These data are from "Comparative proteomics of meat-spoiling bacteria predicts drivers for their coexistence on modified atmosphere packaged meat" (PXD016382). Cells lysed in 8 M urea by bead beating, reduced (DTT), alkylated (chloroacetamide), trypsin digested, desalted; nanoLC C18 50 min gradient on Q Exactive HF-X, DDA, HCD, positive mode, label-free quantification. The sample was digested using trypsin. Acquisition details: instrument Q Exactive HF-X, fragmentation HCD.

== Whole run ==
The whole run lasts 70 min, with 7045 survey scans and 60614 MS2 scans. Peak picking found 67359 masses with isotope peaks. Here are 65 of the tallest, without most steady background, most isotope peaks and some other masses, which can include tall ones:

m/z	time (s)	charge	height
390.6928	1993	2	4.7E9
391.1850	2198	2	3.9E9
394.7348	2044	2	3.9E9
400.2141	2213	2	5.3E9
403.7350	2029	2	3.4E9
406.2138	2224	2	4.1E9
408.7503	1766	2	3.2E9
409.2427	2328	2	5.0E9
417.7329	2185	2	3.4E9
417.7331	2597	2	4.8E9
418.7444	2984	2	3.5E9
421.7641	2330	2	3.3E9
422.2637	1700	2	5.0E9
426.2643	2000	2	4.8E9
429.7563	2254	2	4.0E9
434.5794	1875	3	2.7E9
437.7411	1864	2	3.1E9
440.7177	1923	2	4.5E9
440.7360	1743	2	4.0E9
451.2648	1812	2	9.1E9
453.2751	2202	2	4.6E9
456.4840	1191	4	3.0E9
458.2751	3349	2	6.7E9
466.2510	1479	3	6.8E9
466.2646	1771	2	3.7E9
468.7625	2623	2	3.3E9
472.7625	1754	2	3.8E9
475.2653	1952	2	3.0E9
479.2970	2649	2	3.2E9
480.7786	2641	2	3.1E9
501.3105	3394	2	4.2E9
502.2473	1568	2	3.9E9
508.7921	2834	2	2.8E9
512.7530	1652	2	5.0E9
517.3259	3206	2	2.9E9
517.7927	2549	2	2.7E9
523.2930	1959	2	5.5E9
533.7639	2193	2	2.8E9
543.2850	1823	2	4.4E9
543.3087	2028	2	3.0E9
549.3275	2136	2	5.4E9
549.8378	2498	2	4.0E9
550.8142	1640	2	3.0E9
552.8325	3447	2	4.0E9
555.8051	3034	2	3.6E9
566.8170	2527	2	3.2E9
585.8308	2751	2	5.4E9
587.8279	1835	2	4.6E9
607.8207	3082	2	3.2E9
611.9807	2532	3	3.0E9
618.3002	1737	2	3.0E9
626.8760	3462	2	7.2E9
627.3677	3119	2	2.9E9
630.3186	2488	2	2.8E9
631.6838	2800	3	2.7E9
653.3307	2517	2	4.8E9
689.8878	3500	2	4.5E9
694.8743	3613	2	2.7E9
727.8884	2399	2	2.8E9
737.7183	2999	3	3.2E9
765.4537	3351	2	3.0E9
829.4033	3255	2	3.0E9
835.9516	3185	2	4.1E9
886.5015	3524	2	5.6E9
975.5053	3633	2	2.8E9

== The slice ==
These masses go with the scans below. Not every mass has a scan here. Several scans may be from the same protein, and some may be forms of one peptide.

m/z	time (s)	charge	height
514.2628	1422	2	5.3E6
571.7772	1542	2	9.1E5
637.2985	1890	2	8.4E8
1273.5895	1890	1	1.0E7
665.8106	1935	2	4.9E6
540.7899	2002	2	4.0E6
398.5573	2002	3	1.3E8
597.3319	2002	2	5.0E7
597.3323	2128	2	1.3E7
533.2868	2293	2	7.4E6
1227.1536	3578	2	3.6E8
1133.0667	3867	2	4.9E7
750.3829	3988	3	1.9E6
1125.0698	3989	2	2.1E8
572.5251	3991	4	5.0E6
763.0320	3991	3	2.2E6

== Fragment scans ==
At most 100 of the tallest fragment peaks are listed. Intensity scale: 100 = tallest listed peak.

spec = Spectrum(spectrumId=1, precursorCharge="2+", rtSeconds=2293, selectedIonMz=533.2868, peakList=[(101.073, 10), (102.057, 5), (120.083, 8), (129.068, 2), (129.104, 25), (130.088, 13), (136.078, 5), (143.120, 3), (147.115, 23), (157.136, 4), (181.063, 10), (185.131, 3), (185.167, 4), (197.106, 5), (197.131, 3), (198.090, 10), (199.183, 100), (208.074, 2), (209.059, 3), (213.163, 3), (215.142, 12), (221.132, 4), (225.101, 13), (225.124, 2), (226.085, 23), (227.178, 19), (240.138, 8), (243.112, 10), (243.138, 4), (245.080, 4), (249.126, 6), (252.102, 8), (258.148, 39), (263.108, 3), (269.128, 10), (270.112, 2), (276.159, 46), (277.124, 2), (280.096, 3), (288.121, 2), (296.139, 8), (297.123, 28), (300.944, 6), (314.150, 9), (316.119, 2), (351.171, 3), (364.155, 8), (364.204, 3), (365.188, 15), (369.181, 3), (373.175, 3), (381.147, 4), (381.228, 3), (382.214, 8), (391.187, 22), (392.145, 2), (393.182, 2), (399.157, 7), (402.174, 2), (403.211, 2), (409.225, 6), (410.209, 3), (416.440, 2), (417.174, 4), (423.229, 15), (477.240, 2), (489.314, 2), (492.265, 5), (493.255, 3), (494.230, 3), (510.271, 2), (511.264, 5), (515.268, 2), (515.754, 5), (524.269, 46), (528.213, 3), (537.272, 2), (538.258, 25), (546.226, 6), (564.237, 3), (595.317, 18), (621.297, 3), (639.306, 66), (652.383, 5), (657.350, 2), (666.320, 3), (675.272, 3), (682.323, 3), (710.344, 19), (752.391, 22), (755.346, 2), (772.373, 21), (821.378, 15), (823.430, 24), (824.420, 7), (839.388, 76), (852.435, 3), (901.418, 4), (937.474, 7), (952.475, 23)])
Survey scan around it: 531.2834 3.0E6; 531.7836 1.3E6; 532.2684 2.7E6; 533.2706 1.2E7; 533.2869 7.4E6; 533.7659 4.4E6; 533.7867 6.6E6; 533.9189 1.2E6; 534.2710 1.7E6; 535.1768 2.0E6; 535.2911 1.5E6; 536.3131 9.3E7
Peak labels: 147.12 is y1 +K; 276.16 is y2 +E; 423.23 is y3 +F; 595.32 is y5 +AT; 710.34 is y6 +D; 839.39 is y7 +E; 952.48 is y8 +I; 227.18 is b2 +II; 129.10 is y1-H2O; 130.09 is y1-NH3; 258.15 is y2-H2O; 821.38 is y7-H2O; 199.18 is a2; 215.14 is internal-IE-CO; 221.13 is internal-TF-CO; 225.12 is internal-IE-H2O; 243.14 is internal-IE; 245.08 is internal-ED; 249.13 is internal-TF; 270.11 is internal-DAT-H2O; 277.12 is internal-FE; 288.12 is internal-DAT; 316.12 is internal-EDA; 102.06 is E immonium; 120.08 is F immonium
Ranked matches:
#1 IIEDATFEK, probability 90%
From: Thioredoxin (trxA, A0A9Q3XW37)
Apparently also in the isolation window: QNALTFDEK/2 at m/z 533.27, with 243.11 is b2; 314.15 is b3; 391.19 is y3; 538.26 is y4; 639.31 is y5; 752.39 is y6; 823.43 is y7; 937.47 is y8

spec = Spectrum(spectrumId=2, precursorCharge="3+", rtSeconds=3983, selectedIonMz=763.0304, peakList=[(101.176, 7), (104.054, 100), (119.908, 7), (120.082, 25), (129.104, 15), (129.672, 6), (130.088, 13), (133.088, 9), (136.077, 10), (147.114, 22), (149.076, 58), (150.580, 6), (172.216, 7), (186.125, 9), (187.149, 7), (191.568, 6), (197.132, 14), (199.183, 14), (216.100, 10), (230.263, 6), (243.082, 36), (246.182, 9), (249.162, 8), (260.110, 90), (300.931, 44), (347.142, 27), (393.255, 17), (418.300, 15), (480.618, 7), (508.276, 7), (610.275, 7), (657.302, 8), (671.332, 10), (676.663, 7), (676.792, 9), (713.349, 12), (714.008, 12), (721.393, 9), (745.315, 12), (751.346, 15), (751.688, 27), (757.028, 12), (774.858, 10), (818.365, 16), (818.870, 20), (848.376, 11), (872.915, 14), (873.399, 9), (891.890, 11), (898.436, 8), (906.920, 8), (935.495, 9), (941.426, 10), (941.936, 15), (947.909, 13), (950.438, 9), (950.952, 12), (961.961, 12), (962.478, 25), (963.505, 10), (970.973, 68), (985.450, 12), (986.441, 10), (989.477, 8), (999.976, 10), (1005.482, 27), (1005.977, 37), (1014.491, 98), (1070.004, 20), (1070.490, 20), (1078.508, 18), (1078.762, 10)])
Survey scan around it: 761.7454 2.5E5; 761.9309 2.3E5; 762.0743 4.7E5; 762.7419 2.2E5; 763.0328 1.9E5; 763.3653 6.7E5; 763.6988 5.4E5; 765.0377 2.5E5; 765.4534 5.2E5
Peak labels: 147.11 is y1 +K; 246.18 is y2 +V; 393.26 is y3 +F; 197.13 is y3^2+; 508.28 is y4 +D; 721.39 is y6 +NV; 935.50 is y8 +VD; 872.92 is y15^2+; 970.97 is y17^2+ +PV; 1014.49 is y18^2+ +S; 676.66 is y18^3+; 1078.51 is y19^2+ +Q; 260.11 is b2 +MQ; 347.14 is b3 +S; 129.10 is y1-H2O; 130.09 is y1-NH3; 961.96 is y17-H2O^2+; 962.48 is y17-NH3^2+; 1005.48 is y18-H2O^2+; 1005.98 is y18-NH3^2+; 1070.00 is y19-NH3^2+; 243.08 is b2-NH3; 757.03 is parent-H2O^3+; 216.10 is internal-QS; 104.05 is M immonium; 120.08 is F immonium
Ranked matches:
#1 MQSPVLEALSEEVDNVDFVK + a calcium ion in place of two protons (+37.947 Da) (site open), probability 90%
From: Thioredoxin (trxA, A0A9Q3XW37)

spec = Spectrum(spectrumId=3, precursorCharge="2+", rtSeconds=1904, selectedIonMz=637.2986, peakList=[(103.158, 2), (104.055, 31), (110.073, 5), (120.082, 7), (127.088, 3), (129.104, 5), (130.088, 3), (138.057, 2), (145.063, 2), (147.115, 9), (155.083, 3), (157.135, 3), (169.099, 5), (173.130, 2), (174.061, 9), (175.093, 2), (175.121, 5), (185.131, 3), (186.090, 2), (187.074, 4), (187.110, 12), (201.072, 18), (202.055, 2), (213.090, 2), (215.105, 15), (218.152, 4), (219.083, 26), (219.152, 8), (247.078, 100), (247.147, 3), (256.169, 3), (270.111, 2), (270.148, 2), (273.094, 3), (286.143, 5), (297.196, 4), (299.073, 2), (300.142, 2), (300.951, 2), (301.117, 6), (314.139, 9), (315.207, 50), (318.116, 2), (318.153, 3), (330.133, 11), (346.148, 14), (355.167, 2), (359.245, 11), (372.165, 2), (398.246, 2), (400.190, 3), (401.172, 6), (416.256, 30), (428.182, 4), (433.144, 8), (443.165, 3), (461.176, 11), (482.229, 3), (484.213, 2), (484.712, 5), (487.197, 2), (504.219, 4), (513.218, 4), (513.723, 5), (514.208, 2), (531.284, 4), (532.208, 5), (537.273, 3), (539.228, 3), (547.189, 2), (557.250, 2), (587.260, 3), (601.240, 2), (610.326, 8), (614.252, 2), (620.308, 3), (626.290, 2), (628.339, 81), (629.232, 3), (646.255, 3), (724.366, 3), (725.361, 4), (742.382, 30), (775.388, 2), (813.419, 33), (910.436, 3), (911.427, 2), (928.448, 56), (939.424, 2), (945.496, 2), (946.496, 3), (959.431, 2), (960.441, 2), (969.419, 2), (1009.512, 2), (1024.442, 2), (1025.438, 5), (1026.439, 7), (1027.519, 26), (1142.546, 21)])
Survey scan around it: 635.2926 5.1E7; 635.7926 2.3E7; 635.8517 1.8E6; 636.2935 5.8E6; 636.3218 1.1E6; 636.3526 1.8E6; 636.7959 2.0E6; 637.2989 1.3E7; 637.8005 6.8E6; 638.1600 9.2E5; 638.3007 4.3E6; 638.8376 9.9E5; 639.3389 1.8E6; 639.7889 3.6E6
Peak labels: 147.12 is y1 +K; 218.15 is y2 +A; 315.21 is y3 +P; 416.26 is y4 +T; 531.28 is y5 +D; 628.34 is y6 +P; 742.38 is y7 +N; 813.42 is y8 +A; 928.45 is y9 +D; 1027.52 is y10 +V; 1142.55 is y11 +D; 247.08 is b2 +MD; 346.15 is b3 +V; 461.18 is b4 +D; 532.21 is b5 +A; 646.26 is b6 +N; 129.10 is y1-H2O; 130.09 is y1-NH3; 297.20 is y3-H2O; 398.25 is y4-H2O; 610.33 is y6-H2O; 724.37 is y7-H2O; 725.36 is y7-NH3; 910.44 is y9-H2O; 911.43 is y9-NH3; 1009.51 is y10-H2O; 443.17 is b4-H2O; 514.21 is b5-H2O; 629.23 is b6-NH3; 219.08 is a2; 318.15 is a3; 504.22 is a5; 169.10 is internal-PA; 186.09 is internal-AN; 187.07 is internal-DA; 187.11 is internal-DV-CO; 213.09 is internal-PD; 215.11 is internal-DV; 270.15 is internal-TPA; 286.14 is internal-VDA; 301.12 is internal-DAN; 314.14 is internal-PDT; 330.13 is internal-DVD; 400.19 is internal-VDAN; 401.17 is internal-DVDA; 428.18 is internal-NPDT; 482.23 is internal-PDTPA; 104.06 is M immonium
Ranked matches:
#1 MDVDANPDTPAK, probability 99%
From: Thioredoxin (trxA, A0A9Q3XW37)

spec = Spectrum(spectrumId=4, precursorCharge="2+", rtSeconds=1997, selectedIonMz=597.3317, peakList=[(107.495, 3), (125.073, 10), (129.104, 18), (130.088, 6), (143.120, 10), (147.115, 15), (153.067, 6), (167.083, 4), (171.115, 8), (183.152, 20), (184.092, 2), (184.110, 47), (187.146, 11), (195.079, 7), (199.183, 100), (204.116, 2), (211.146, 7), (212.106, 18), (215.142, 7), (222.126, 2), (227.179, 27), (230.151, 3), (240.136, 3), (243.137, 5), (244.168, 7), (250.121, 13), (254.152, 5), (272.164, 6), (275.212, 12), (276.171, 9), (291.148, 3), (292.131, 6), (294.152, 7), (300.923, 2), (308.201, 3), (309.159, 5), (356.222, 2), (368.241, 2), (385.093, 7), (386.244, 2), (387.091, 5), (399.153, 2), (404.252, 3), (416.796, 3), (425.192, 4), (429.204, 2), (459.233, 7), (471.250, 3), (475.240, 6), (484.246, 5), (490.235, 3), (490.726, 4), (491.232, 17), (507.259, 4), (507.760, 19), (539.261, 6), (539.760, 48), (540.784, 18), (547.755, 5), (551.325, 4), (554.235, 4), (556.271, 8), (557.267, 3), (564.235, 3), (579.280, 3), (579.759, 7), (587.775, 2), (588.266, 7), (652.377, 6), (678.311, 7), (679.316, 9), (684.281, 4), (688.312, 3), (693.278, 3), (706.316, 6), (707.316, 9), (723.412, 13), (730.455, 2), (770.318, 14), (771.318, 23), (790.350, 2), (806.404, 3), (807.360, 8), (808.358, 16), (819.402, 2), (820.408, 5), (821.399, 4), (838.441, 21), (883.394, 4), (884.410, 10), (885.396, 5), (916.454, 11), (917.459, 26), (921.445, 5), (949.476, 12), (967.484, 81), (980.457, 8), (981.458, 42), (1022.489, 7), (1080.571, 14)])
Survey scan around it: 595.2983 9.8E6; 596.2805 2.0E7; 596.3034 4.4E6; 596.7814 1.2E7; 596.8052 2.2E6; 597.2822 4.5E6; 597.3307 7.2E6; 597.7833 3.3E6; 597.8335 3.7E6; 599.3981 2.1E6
Compared with scan 1, this peptide measures about 128.09 Da heavier. Recurring here: scan 1's b2 and y1. Shifted by that mass: scan 1's y2 to 404.25 (y3 here), y3 to 551.33 (y4 here), y5 to 723.41 (y6 here), y6 to 838.44 (y7 here), y7 to 967.48 (y8 here).
Peak labels: 147.12 is y1 +K; 275.21 is y2 +K; 404.25 is y3 +E; 551.33 is y4 +F; 652.38 is y5 +T; 723.41 is y6 +A; 838.44 is y7 +D; 967.48 is y8 +E; 484.25 is y8^2+; 1080.57 is y9 +I; 540.78 is y9^2+; 227.18 is b2 +II; 356.22 is b3 +E; 471.25 is b4 +D; 129.10 is y1-H2O; 130.09 is y1-NH3; 386.24 is y3-H2O; 949.48 is y8-H2O; 475.24 is y8-H2O^2+; 199.18 is a2; 429.20 is internal-IEDA
Ranked matches:
#1 IIEDATFEKK, probability 99%
From: Thioredoxin (trxA, A0A9Q3XW37)
Apparently also in the isolation window: NPPISEEMM[+15.9949]K/2 at m/z 596.28, with 212.11 is b2; 294.15 is y2; 309.16 is b3; 425.19 is y3; 554.24 is y4; 770.32 is y6; 980.46 is y8

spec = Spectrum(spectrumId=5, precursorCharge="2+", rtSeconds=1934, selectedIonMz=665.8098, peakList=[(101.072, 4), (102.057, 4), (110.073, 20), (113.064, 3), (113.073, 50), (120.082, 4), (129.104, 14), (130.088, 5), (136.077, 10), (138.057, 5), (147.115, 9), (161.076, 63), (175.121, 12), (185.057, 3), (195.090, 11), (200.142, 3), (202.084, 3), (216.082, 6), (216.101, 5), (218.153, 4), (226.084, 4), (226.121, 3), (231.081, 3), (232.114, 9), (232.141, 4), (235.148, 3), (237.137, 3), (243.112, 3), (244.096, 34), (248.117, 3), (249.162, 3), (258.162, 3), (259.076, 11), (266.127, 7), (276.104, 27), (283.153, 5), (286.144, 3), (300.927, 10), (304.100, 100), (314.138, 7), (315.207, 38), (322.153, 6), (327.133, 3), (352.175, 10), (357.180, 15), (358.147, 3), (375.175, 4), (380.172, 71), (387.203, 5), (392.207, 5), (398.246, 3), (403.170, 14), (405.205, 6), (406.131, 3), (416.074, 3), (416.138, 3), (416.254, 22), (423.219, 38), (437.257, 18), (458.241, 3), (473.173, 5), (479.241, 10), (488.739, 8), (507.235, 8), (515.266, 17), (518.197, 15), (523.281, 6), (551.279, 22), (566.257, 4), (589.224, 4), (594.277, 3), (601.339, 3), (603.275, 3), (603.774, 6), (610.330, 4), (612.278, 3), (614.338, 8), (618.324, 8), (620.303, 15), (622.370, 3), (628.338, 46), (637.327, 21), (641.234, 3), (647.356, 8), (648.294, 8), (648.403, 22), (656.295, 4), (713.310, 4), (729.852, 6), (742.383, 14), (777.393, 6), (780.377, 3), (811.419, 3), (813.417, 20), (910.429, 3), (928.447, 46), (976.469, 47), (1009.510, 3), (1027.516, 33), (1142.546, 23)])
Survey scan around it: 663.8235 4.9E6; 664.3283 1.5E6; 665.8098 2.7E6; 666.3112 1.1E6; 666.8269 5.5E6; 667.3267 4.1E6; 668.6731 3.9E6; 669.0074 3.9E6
Relative to scan 3, this peptide measures about 57.02 Da heavier. Recurring here: scan 3's y3, y4, y6, y7, y8, y9, y10 and y11. Shifted by that mass: that scan's b2 to 304.10, b3 to 403.17, b4 to 518.20.
Peak labels: 147.12 is y1 +K; 218.15 is y2 +A; 315.21 is y3 +P; 416.25 is y4 +T; 628.34 is y6 +PD; 742.38 is y7 +N; 813.42 is y8 +A; 928.45 is y9 +D; 1027.52 is y10 +V; 1142.55 is y11 +D; 304.10 is b2 +[+57.0215]-MD; 403.17 is b3 +V; 518.20 is b4 +D; 129.10 is y1-H2O; 130.09 is y1-NH3; 200.14 is y2-H2O; 398.25 is y4-H2O; 610.33 is y6-H2O; 910.43 is y9-H2O; 1009.51 is y10-H2O; 161.08 is a1; 276.10 is a2; 375.18 is a3; 286.14 is internal-VDA; 314.14 is internal-PDT; 327.13 is internal-NPD
Ranked matches:
#1 [+57.0215]-MDVDANPDTPAK, probability 85%
#2 M[+57.0215]DVDANPDTPAK, probability 5%
From: Thioredoxin (trxA, A0A9Q3XW37)

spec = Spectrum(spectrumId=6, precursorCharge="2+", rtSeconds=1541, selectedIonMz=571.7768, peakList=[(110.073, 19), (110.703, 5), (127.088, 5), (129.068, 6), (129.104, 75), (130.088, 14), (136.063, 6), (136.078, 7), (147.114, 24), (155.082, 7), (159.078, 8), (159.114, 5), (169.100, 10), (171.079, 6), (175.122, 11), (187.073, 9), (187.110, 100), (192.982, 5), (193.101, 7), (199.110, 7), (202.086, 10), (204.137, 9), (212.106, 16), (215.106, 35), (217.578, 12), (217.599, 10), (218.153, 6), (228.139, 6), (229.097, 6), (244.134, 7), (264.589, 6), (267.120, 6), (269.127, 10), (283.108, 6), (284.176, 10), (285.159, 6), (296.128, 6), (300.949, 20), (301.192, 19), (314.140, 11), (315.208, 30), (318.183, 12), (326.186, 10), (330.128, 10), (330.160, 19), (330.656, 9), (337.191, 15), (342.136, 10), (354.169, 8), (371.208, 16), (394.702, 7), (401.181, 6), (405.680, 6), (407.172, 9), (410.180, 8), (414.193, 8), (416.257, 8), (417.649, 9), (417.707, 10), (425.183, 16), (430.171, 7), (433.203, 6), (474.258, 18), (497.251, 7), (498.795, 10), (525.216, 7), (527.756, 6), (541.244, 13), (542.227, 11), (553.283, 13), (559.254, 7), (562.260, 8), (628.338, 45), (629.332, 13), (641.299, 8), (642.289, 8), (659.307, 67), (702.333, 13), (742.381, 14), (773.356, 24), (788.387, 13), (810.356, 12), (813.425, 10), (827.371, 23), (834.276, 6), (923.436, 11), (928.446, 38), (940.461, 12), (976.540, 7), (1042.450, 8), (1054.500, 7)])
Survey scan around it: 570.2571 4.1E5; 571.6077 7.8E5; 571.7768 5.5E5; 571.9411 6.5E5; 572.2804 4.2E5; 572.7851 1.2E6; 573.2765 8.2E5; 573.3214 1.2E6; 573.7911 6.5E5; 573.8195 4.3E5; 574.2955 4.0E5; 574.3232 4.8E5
Against scan 3, the neutral mass is about 131.04 Da lighter. The peaks in common include scan 3's y1, y2, y3, y4, y6, y7, y8 and y9. Moved by the same mass: scan 3's b3 to 215.11 (b2 here).
Peak labels: 147.11 is y1 +K; 218.15 is y2 +A; 315.21 is y3 +P; 416.26 is y4 +T; 628.34 is y6 +PD; 742.38 is y7 +N; 813.43 is y8 +A; 928.45 is y9 +D; 215.11 is b2 +DV; 129.10 is y1-H2O; 130.09 is y1-NH3; 187.11 is a2; 296.13 is internal-PDT-H2O; 314.14 is internal-PDT
Ranked matches:
#1 DVDANPDTPAK, probability 99%
From: Thioredoxin (trxA, A0A9Q3XW37)

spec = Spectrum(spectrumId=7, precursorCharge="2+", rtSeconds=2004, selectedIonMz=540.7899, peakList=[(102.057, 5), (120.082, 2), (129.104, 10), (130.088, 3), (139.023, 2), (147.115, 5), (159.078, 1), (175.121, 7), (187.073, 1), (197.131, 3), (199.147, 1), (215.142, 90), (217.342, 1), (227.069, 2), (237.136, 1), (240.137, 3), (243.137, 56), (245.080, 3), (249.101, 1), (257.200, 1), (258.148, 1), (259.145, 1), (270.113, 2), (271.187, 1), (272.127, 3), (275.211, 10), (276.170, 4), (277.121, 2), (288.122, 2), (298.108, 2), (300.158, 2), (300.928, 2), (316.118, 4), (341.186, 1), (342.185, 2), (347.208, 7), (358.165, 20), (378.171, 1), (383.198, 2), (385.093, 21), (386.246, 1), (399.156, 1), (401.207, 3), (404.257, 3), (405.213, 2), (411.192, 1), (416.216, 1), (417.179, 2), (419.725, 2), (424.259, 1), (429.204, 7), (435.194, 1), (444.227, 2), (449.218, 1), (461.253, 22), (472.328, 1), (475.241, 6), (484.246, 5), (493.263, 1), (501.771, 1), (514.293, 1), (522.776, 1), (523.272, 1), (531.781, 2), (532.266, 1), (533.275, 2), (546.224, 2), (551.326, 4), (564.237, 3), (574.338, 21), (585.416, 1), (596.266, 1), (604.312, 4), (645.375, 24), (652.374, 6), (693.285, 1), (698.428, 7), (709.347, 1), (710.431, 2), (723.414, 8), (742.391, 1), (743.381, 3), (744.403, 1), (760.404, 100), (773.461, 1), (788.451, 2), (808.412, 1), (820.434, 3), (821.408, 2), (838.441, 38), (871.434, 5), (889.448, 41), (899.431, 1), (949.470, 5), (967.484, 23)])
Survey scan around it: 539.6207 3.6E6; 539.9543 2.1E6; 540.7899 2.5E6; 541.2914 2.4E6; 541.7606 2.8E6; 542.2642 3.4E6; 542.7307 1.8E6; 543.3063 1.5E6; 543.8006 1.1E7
Against scan 4, this peptide measures about 113.08 Da lighter. The two peak together, so the shorter may have broken off the longer in the ion source. Recurring here: scan 4's y2, y3, y4, y5, y6, y7, y8 and y8^2+. Moved by the same mass: that scan's b3 to 243.14 (b2 here), b4 to 358.17 (b3 here).
Peak labels: 147.12 is y1 +K; 275.21 is y2 +K; 404.26 is y3 +E; 551.33 is y4 +F; 276.17 is y4^2+; 652.37 is y5 +T; 723.41 is y6 +A; 838.44 is y7 +D; 419.73 is y7^2+; 967.48 is y8 +E; 484.25 is y8^2+; 243.14 is b2 +IE; 358.17 is b3 +D; 429.20 is b4 +A; 129.10 is y1-H2O; 130.09 is y1-NH3; 257.20 is y2-H2O; 386.25 is y3-H2O; 820.43 is y7-H2O; 821.41 is y7-NH3; 949.47 is y8-H2O; 475.24 is y8-H2O^2+; 411.19 is b4-H2O; 215.14 is a2; 401.21 is a4; 531.78 is parent-H2O^2+; 159.08 is internal-DA-CO; 187.07 is internal-DA; 227.07 is internal-ED-H2O; 240.14 is internal-EK-H2O; 245.08 is internal-ED; 258.15 is internal-EK; 270.11 is internal-DAT-H2O; 277.12 is internal-FE; 288.12 is internal-DAT; 298.11 is internal-EDA-H2O; 316.12 is internal-EDA; 378.17 is internal-TFE; 435.19 is internal-DATF; 102.06 is E immonium; 120.08 is F immonium
Ranked matches:
#1 IEDATFEKK, probability 99%
From: Thioredoxin (trxA, A0A9Q3XW37)

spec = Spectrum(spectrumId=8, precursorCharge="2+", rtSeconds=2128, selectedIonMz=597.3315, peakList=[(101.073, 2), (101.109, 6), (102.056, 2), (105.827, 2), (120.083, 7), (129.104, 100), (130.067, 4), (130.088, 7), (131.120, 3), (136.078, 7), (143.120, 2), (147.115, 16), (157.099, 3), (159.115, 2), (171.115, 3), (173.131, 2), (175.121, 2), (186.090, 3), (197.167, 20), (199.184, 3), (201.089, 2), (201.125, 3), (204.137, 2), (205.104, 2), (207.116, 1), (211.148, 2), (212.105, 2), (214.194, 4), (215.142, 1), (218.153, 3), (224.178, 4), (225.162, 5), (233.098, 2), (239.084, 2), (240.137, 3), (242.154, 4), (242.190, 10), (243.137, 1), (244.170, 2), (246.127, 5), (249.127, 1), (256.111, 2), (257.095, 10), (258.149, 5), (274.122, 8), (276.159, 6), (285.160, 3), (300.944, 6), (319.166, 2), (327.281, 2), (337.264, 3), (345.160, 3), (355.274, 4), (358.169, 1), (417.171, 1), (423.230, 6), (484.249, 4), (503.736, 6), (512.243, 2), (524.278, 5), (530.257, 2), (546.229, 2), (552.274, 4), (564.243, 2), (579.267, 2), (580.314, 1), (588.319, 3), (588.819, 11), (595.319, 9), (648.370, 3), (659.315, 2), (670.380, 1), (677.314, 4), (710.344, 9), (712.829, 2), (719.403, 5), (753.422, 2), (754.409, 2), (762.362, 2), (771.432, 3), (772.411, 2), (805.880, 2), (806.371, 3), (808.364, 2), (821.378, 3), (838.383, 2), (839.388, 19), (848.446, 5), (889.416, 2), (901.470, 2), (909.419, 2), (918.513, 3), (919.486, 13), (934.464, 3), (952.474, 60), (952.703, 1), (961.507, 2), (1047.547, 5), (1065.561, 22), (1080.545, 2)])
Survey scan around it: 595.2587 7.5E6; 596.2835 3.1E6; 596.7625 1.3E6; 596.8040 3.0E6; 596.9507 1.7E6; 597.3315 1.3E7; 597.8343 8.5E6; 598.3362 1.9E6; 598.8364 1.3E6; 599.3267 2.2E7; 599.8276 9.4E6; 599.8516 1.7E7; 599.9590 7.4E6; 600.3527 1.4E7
Compared with scan 1, the neutral mass is about 128.09 Da heavier. Recurring here: that scan's y1, y2, y3, y5, y6, y7 and y8. Shifted by that mass: that scan's b2 to 355.27 (b3 here).
Peak labels: 147.12 is y1 +K; 276.16 is y2 +E; 423.23 is y3 +F; 524.28 is y4 +T; 595.32 is y5 +A; 710.34 is y6 +D; 839.39 is y7 +E; 952.47 is y8 +I; 1065.56 is y9 +I; 242.19 is b2 +KI; 355.27 is b3 +I; 670.38 is b6 +EDA; 771.43 is b7 +T; 918.51 is b8 +F; 1047.55 is b9 +E; 129.10 is y1-H2O; 130.09 is y1-NH3; 258.15 is y2-H2O; 821.38 is y7-H2O; 934.46 is y8-H2O; 224.18 is b2-H2O; 225.16 is b2-NH3; 337.26 is b3-H2O; 753.42 is b7-H2O; 754.41 is b7-NH3; 901.47 is b8-NH3; 101.11 is a1; 214.19 is a2; 327.28 is a3; 588.82 is parent-NH3^2+; 215.14 is internal-IE-CO; 243.14 is internal-IE; 249.13 is internal-TF; 102.06 is E immonium; 120.08 is F immonium
Ranked matches:
#1 KIIEDATFEK, probability 99%
From: Thioredoxin (trxA, A0A9Q3XW37)

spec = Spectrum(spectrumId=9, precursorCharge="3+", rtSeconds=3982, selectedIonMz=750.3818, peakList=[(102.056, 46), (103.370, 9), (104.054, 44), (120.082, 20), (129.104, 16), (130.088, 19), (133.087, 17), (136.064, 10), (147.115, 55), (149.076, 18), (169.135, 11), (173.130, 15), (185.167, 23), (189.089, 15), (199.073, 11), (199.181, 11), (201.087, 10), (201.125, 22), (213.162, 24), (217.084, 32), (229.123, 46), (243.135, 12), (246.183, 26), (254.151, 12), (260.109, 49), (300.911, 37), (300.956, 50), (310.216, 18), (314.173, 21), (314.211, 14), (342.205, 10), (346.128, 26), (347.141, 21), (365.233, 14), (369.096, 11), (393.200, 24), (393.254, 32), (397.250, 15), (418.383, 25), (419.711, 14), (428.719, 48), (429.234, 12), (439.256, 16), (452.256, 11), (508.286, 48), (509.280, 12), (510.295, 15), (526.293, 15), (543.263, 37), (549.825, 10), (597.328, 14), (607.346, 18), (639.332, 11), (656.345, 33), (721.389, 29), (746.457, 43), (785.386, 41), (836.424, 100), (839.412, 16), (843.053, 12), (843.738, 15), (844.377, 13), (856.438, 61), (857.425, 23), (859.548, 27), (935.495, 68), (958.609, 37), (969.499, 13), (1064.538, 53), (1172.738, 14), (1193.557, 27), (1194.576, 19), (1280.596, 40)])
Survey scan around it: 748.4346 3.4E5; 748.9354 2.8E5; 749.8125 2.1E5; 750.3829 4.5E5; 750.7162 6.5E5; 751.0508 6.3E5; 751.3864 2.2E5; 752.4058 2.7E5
Compared with scan 2, this peptide measures about 37.95 Da lighter. Recurring here: scan 2's b2, b3, y1, y2, y3, y4, y6 and y8.
Peak labels: 147.12 is y1 +K; 246.18 is y2 +V; 393.25 is y3 +F; 508.29 is y4 +D; 607.35 is y5 +V; 721.39 is y6 +N; 836.42 is y7 +D; 935.50 is y8 +V; 1064.54 is y9 +E; 1193.56 is y10 +E; 1280.60 is y11 +S; 260.11 is b2 +MQ; 347.14 is b3 +S; 543.26 is b5 +PV; 656.35 is b6 +L; 785.39 is b7 +E; 856.44 is b8 +A; 969.50 is b9 +L; 129.10 is y1-H2O; 130.09 is y1-NH3; 639.33 is b6-NH3; 839.41 is b8-NH3; 173.13 is internal-LS-CO; 185.17 is internal-VL-CO; 189.09 is internal-SE-CO; 199.07 is internal-SE-H2O; 201.09 is internal-EA; 201.13 is internal-LS; 213.16 is internal-VL; 217.08 is internal-SE; 243.14 is internal-LE; 310.22 is internal-PVL; 314.17 is internal-LEA; 342.21 is internal-VLE; 346.13 is internal-SEE; 397.25 is internal-SPVL; 439.26 is internal-PVLE; 510.30 is internal-PVLEA; 102.06 is E immonium; 104.05 is M immonium; 120.08 is F immonium
Ranked matches:
#1 MQSPVLEALSEEVDNVDFVK, probability 99%
From: Thioredoxin (trxA, A0A9Q3XW37)

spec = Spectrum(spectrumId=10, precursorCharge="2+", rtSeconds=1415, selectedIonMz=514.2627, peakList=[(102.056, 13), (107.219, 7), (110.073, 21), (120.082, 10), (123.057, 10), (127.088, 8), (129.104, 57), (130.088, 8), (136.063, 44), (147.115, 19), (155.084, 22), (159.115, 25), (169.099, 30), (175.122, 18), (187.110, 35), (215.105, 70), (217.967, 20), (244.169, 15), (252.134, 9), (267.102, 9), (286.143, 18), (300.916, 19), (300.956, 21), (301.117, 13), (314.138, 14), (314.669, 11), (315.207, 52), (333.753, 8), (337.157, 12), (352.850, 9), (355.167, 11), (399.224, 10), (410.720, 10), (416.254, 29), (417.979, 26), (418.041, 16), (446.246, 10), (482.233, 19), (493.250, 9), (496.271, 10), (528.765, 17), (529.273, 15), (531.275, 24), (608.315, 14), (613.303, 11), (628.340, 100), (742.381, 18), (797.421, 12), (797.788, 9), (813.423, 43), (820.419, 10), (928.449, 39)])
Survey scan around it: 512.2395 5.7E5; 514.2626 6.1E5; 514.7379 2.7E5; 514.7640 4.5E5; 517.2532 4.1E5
Against scan 6, the neutral mass is about 115.03 Da lighter. The peaks in common include that scan's y1, y3, y4, y6, y7, y8 and y9.
Peak labels: 147.12 is y1 +K; 315.21 is y3 +PA; 416.25 is y4 +T; 531.28 is y5 +D; 628.34 is y6 +P; 314.67 is y6^2+; 742.38 is y7 +N; 813.42 is y8 +A; 928.45 is y9 +D; 215.11 is b2 +VD; 286.14 is b3 +A; 129.10 is y1-H2O; 130.09 is y1-NH3; 399.22 is y4-NH3; 187.11 is a2; 169.10 is internal-PA; 301.12 is internal-DAN; 314.14 is internal-PDT; 482.23 is internal-PDTPA
Ranked matches:
#1 VDANPDTPAK, probability 99%
From: Thioredoxin (trxA, A0A9Q3XW37)

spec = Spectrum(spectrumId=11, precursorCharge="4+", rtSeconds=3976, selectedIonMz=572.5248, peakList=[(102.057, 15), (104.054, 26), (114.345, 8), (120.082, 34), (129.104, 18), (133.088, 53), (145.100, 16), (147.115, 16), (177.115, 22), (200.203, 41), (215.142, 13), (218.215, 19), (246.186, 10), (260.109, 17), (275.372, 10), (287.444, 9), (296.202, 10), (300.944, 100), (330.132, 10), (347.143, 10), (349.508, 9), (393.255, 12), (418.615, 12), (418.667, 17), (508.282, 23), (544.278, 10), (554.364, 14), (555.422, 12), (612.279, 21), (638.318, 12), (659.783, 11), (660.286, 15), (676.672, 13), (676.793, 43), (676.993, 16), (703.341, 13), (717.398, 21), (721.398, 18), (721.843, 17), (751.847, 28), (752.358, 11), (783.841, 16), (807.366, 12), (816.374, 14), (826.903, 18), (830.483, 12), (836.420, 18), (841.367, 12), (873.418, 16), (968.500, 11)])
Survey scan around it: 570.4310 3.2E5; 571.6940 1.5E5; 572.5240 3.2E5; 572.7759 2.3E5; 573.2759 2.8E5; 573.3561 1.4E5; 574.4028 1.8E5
Same neutral mass as scan 2, at another charge and at about the same time. A modification may sit on another residue here, which would move the fragments between the two sites. Shared peaks include that scan's b2, b3, y1, y2, y3, y4 and y6.
Peak labels: 147.12 is y1 +K; 246.19 is y2 +V; 393.26 is y3 +F; 508.28 is y4 +D; 721.40 is y6 +NV; 836.42 is y7 +D; 659.78 is y11^2+; 751.85 is y13^2+ +AL; 816.37 is y14^2+ +E; 260.11 is b2 +MQ; 347.14 is b3 +S; 129.10 is y1-H2O; 807.37 is y14-H2O^2+; 102.06 is E immonium; 104.05 is M immonium; 120.08 is F immonium; 660.29 is y11^2+ isotope
Ranked matches:
#1 MQSPVLEALSEEVDNVDFVK with a calcium ion in place of two protons (+37.947 Da) (unlocalised), probability 90%
From: Thioredoxin (trxA, A0A9Q3XW37)

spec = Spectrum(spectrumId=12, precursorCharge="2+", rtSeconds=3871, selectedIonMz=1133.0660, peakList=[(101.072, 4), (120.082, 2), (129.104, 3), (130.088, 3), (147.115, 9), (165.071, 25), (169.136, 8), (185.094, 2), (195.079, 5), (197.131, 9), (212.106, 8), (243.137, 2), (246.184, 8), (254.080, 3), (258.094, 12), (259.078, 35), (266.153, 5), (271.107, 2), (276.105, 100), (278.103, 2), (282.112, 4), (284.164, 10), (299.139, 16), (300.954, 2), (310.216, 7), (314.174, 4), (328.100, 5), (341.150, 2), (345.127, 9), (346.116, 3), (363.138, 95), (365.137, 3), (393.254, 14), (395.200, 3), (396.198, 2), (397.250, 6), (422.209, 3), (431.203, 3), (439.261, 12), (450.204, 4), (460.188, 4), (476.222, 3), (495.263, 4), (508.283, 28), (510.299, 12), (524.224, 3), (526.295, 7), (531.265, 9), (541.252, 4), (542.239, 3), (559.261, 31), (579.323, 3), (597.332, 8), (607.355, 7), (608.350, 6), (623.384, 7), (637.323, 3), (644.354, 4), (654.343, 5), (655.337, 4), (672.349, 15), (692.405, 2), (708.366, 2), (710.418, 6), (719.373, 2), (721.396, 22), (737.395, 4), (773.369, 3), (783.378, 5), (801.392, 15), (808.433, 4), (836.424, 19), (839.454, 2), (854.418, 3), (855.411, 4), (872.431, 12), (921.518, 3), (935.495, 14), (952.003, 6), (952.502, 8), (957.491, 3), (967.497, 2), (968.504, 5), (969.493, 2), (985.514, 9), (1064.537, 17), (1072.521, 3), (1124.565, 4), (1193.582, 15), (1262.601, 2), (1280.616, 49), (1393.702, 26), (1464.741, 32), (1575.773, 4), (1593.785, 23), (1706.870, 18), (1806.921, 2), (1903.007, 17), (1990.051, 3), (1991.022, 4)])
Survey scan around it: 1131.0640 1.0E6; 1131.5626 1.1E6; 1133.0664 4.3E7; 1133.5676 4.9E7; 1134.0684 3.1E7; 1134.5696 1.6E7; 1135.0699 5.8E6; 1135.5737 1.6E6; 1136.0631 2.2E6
Compared with scan 9, the neutral mass is about 15.99 Da heavier. Recurring here: that scan's y4, y5, y6, y7, y8, y9, y10 and y11. Shifted by that mass: that scan's b2 to 276.11, b3 to 363.14, b5 to 559.26, b6 to 672.35, b7 to 801.39.
Peak labels: 147.12 is y1 +K; 246.18 is y2 +V; 393.25 is y3 +F; 508.28 is y4 +D; 607.36 is y5 +V; 721.40 is y6 +N; 836.42 is y7 +D; 935.50 is y8 +V; 1064.54 is y9 +E; 1193.58 is y10 +E; 1280.62 is y11 +S; 1393.70 is y12 +L; 1464.74 is y13 +A; 1593.79 is y14 +E; 1706.87 is y15 +L; 1903.01 is y17 +PV; 952.00 is y17^2+; 276.11 is b2 +M[+15.9949]Q; 363.14 is b3 +S; 460.19 is b4 +P; 559.26 is b5 +V; 672.35 is b6 +L; 801.39 is b7 +E; 872.43 is b8 +A; 985.51 is b9 +L; 129.10 is y1-H2O; 130.09 is y1-NH3; 1262.60 is y11-H2O; 1575.77 is y14-H2O; 212.11 is b2-CH4SO; 258.09 is b2-H2O; 259.08 is b2-NH3; 299.14 is b3-CH4SO; 345.13 is b3-H2O; 495.26 is b5-CH4SO; 541.25 is b5-H2O; 542.24 is b5-NH3; 608.35 is b6-CH4SO; 737.40 is b7-CH4SO; 783.38 is b7-H2O; 808.43 is b8-CH4SO; 854.42 is b8-H2O; 855.41 is b8-NH3; 921.52 is b9-CH4SO; 967.50 is b9-H2O; 531.27 is a5; 644.35 is a6; 169.14 is internal-PV-CO; 185.09 is internal-SP; 197.13 is internal-PV; 243.14 is internal-LE; 266.15 is internal-SPV-H2O; 284.16 is internal-SPV; 310.22 is internal-PVL; 314.17 is internal-LEA; 397.25 is internal-SPVL; 439.26 is internal-PVLE; 476.22 is internal-NVDF; 510.30 is internal-PVLEA; 623.38 is internal-PVLEAL; 101.07 is Q immonium; 120.08 is F immonium; 952.50 is y17^2+ isotope
Ranked matches:
#1 M[+15.9949]QSPVLEALSEEVDNVDFVK, probability 99%
From: Thioredoxin (trxA, A0A9Q3XW37)

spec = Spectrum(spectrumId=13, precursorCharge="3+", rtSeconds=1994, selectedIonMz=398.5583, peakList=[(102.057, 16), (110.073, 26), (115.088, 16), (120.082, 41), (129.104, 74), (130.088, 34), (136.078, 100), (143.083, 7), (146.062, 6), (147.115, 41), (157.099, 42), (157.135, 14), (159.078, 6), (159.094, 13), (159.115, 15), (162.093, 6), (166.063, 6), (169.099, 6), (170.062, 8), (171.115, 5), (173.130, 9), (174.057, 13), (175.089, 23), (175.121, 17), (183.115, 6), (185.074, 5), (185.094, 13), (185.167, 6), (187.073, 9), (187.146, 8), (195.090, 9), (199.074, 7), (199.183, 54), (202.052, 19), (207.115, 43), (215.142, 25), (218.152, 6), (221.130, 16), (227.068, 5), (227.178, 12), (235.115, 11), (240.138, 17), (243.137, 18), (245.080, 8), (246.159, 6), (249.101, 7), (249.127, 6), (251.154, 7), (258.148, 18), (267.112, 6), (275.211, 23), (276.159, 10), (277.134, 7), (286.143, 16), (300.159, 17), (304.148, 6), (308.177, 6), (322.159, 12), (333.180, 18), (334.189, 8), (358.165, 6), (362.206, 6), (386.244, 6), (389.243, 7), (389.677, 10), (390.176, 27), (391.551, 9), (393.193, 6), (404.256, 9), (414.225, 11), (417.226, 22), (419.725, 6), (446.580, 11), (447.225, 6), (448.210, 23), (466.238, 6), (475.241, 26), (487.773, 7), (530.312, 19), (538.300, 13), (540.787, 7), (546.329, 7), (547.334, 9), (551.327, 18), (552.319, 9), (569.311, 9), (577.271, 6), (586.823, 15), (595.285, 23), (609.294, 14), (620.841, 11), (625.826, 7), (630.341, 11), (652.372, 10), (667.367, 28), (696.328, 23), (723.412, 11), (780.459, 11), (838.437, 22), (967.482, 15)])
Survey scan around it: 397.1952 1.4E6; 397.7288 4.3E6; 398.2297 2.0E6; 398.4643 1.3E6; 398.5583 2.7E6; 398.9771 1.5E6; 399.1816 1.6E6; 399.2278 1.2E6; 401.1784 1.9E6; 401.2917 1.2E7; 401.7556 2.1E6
Same neutral mass as scan 4, at another charge and at about the same time. Shared peaks include that scan's y2, y3, y4, y5, y6, y7, y8 and y9^2+.
Peak labels: 147.12 is y1 +K; 275.21 is y2 +K; 404.26 is y3 +E; 551.33 is y4 +F; 652.37 is y5 +T; 723.41 is y6 +A; 362.21 is y6^2+; 838.44 is y7 +D; 419.73 is y7^2+; 967.48 is y8 +E; 540.79 is y9^2+ +I; 227.18 is b2 +II; 129.10 is y1-H2O; 130.09 is y1-NH3; 386.24 is y3-H2O; 475.24 is y8-H2O^2+; 199.18 is a2; 358.17 is internal-IED; 102.06 is E immonium; 120.08 is F immonium
Ranked matches:
#1 IIEDATFEKK, probability 99%
From: Thioredoxin (trxA, A0A9Q3XW37)
Apparently also in the isolation window: YAPSPTGHLHIGNAR/4 at m/z 398.46, with 175.12 is y1; 246.16 is y2; 417.23 is y4; 530.31 is y5; 667.37 is y6; 780.46 is y7

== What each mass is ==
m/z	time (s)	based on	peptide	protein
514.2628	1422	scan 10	VDANPDTPAK	trxA
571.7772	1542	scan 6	DVDANPDTPAK	trxA
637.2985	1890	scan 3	MDVDANPDTPAK	trxA
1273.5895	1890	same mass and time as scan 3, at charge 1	MDVDANPDTPAK	trxA
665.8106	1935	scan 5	[+57.0215]-MDVDANPDTPAK (site uncertain)	trxA
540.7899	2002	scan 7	IEDATFEKK	trxA
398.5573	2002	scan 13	IIEDATFEKK	trxA
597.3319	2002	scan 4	IIEDATFEKK	trxA
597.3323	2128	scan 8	KIIEDATFEK	trxA
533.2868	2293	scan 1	IIEDATFEK	trxA
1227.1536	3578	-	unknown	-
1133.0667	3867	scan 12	M[+15.9949]QSPVLEALSEEVDNVDFVK	trxA
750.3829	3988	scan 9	MQSPVLEALSEEVDNVDFVK	trxA
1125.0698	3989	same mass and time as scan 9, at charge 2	MQSPVLEALSEEVDNVDFVK	trxA
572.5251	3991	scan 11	MQSPVLEALSEEVDNVDFVK, carrying a calcium ion in place of two protons (+37.947 Da) at an undetermined site	trxA
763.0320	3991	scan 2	MQSPVLEALSEEVDNVDFVK, carrying a calcium ion in place of two protons (+37.947 Da) at an undetermined site	trxA

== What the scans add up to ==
- Scans 1, 2, 3, 4, 5, 6, 7, 8, 9, 10, 11, 12 and 13: 8 peptides of Thioredoxin (trxA, A0A9Q3XW37). These scans cover residues 4-14 and 34-65 of its 104 residues.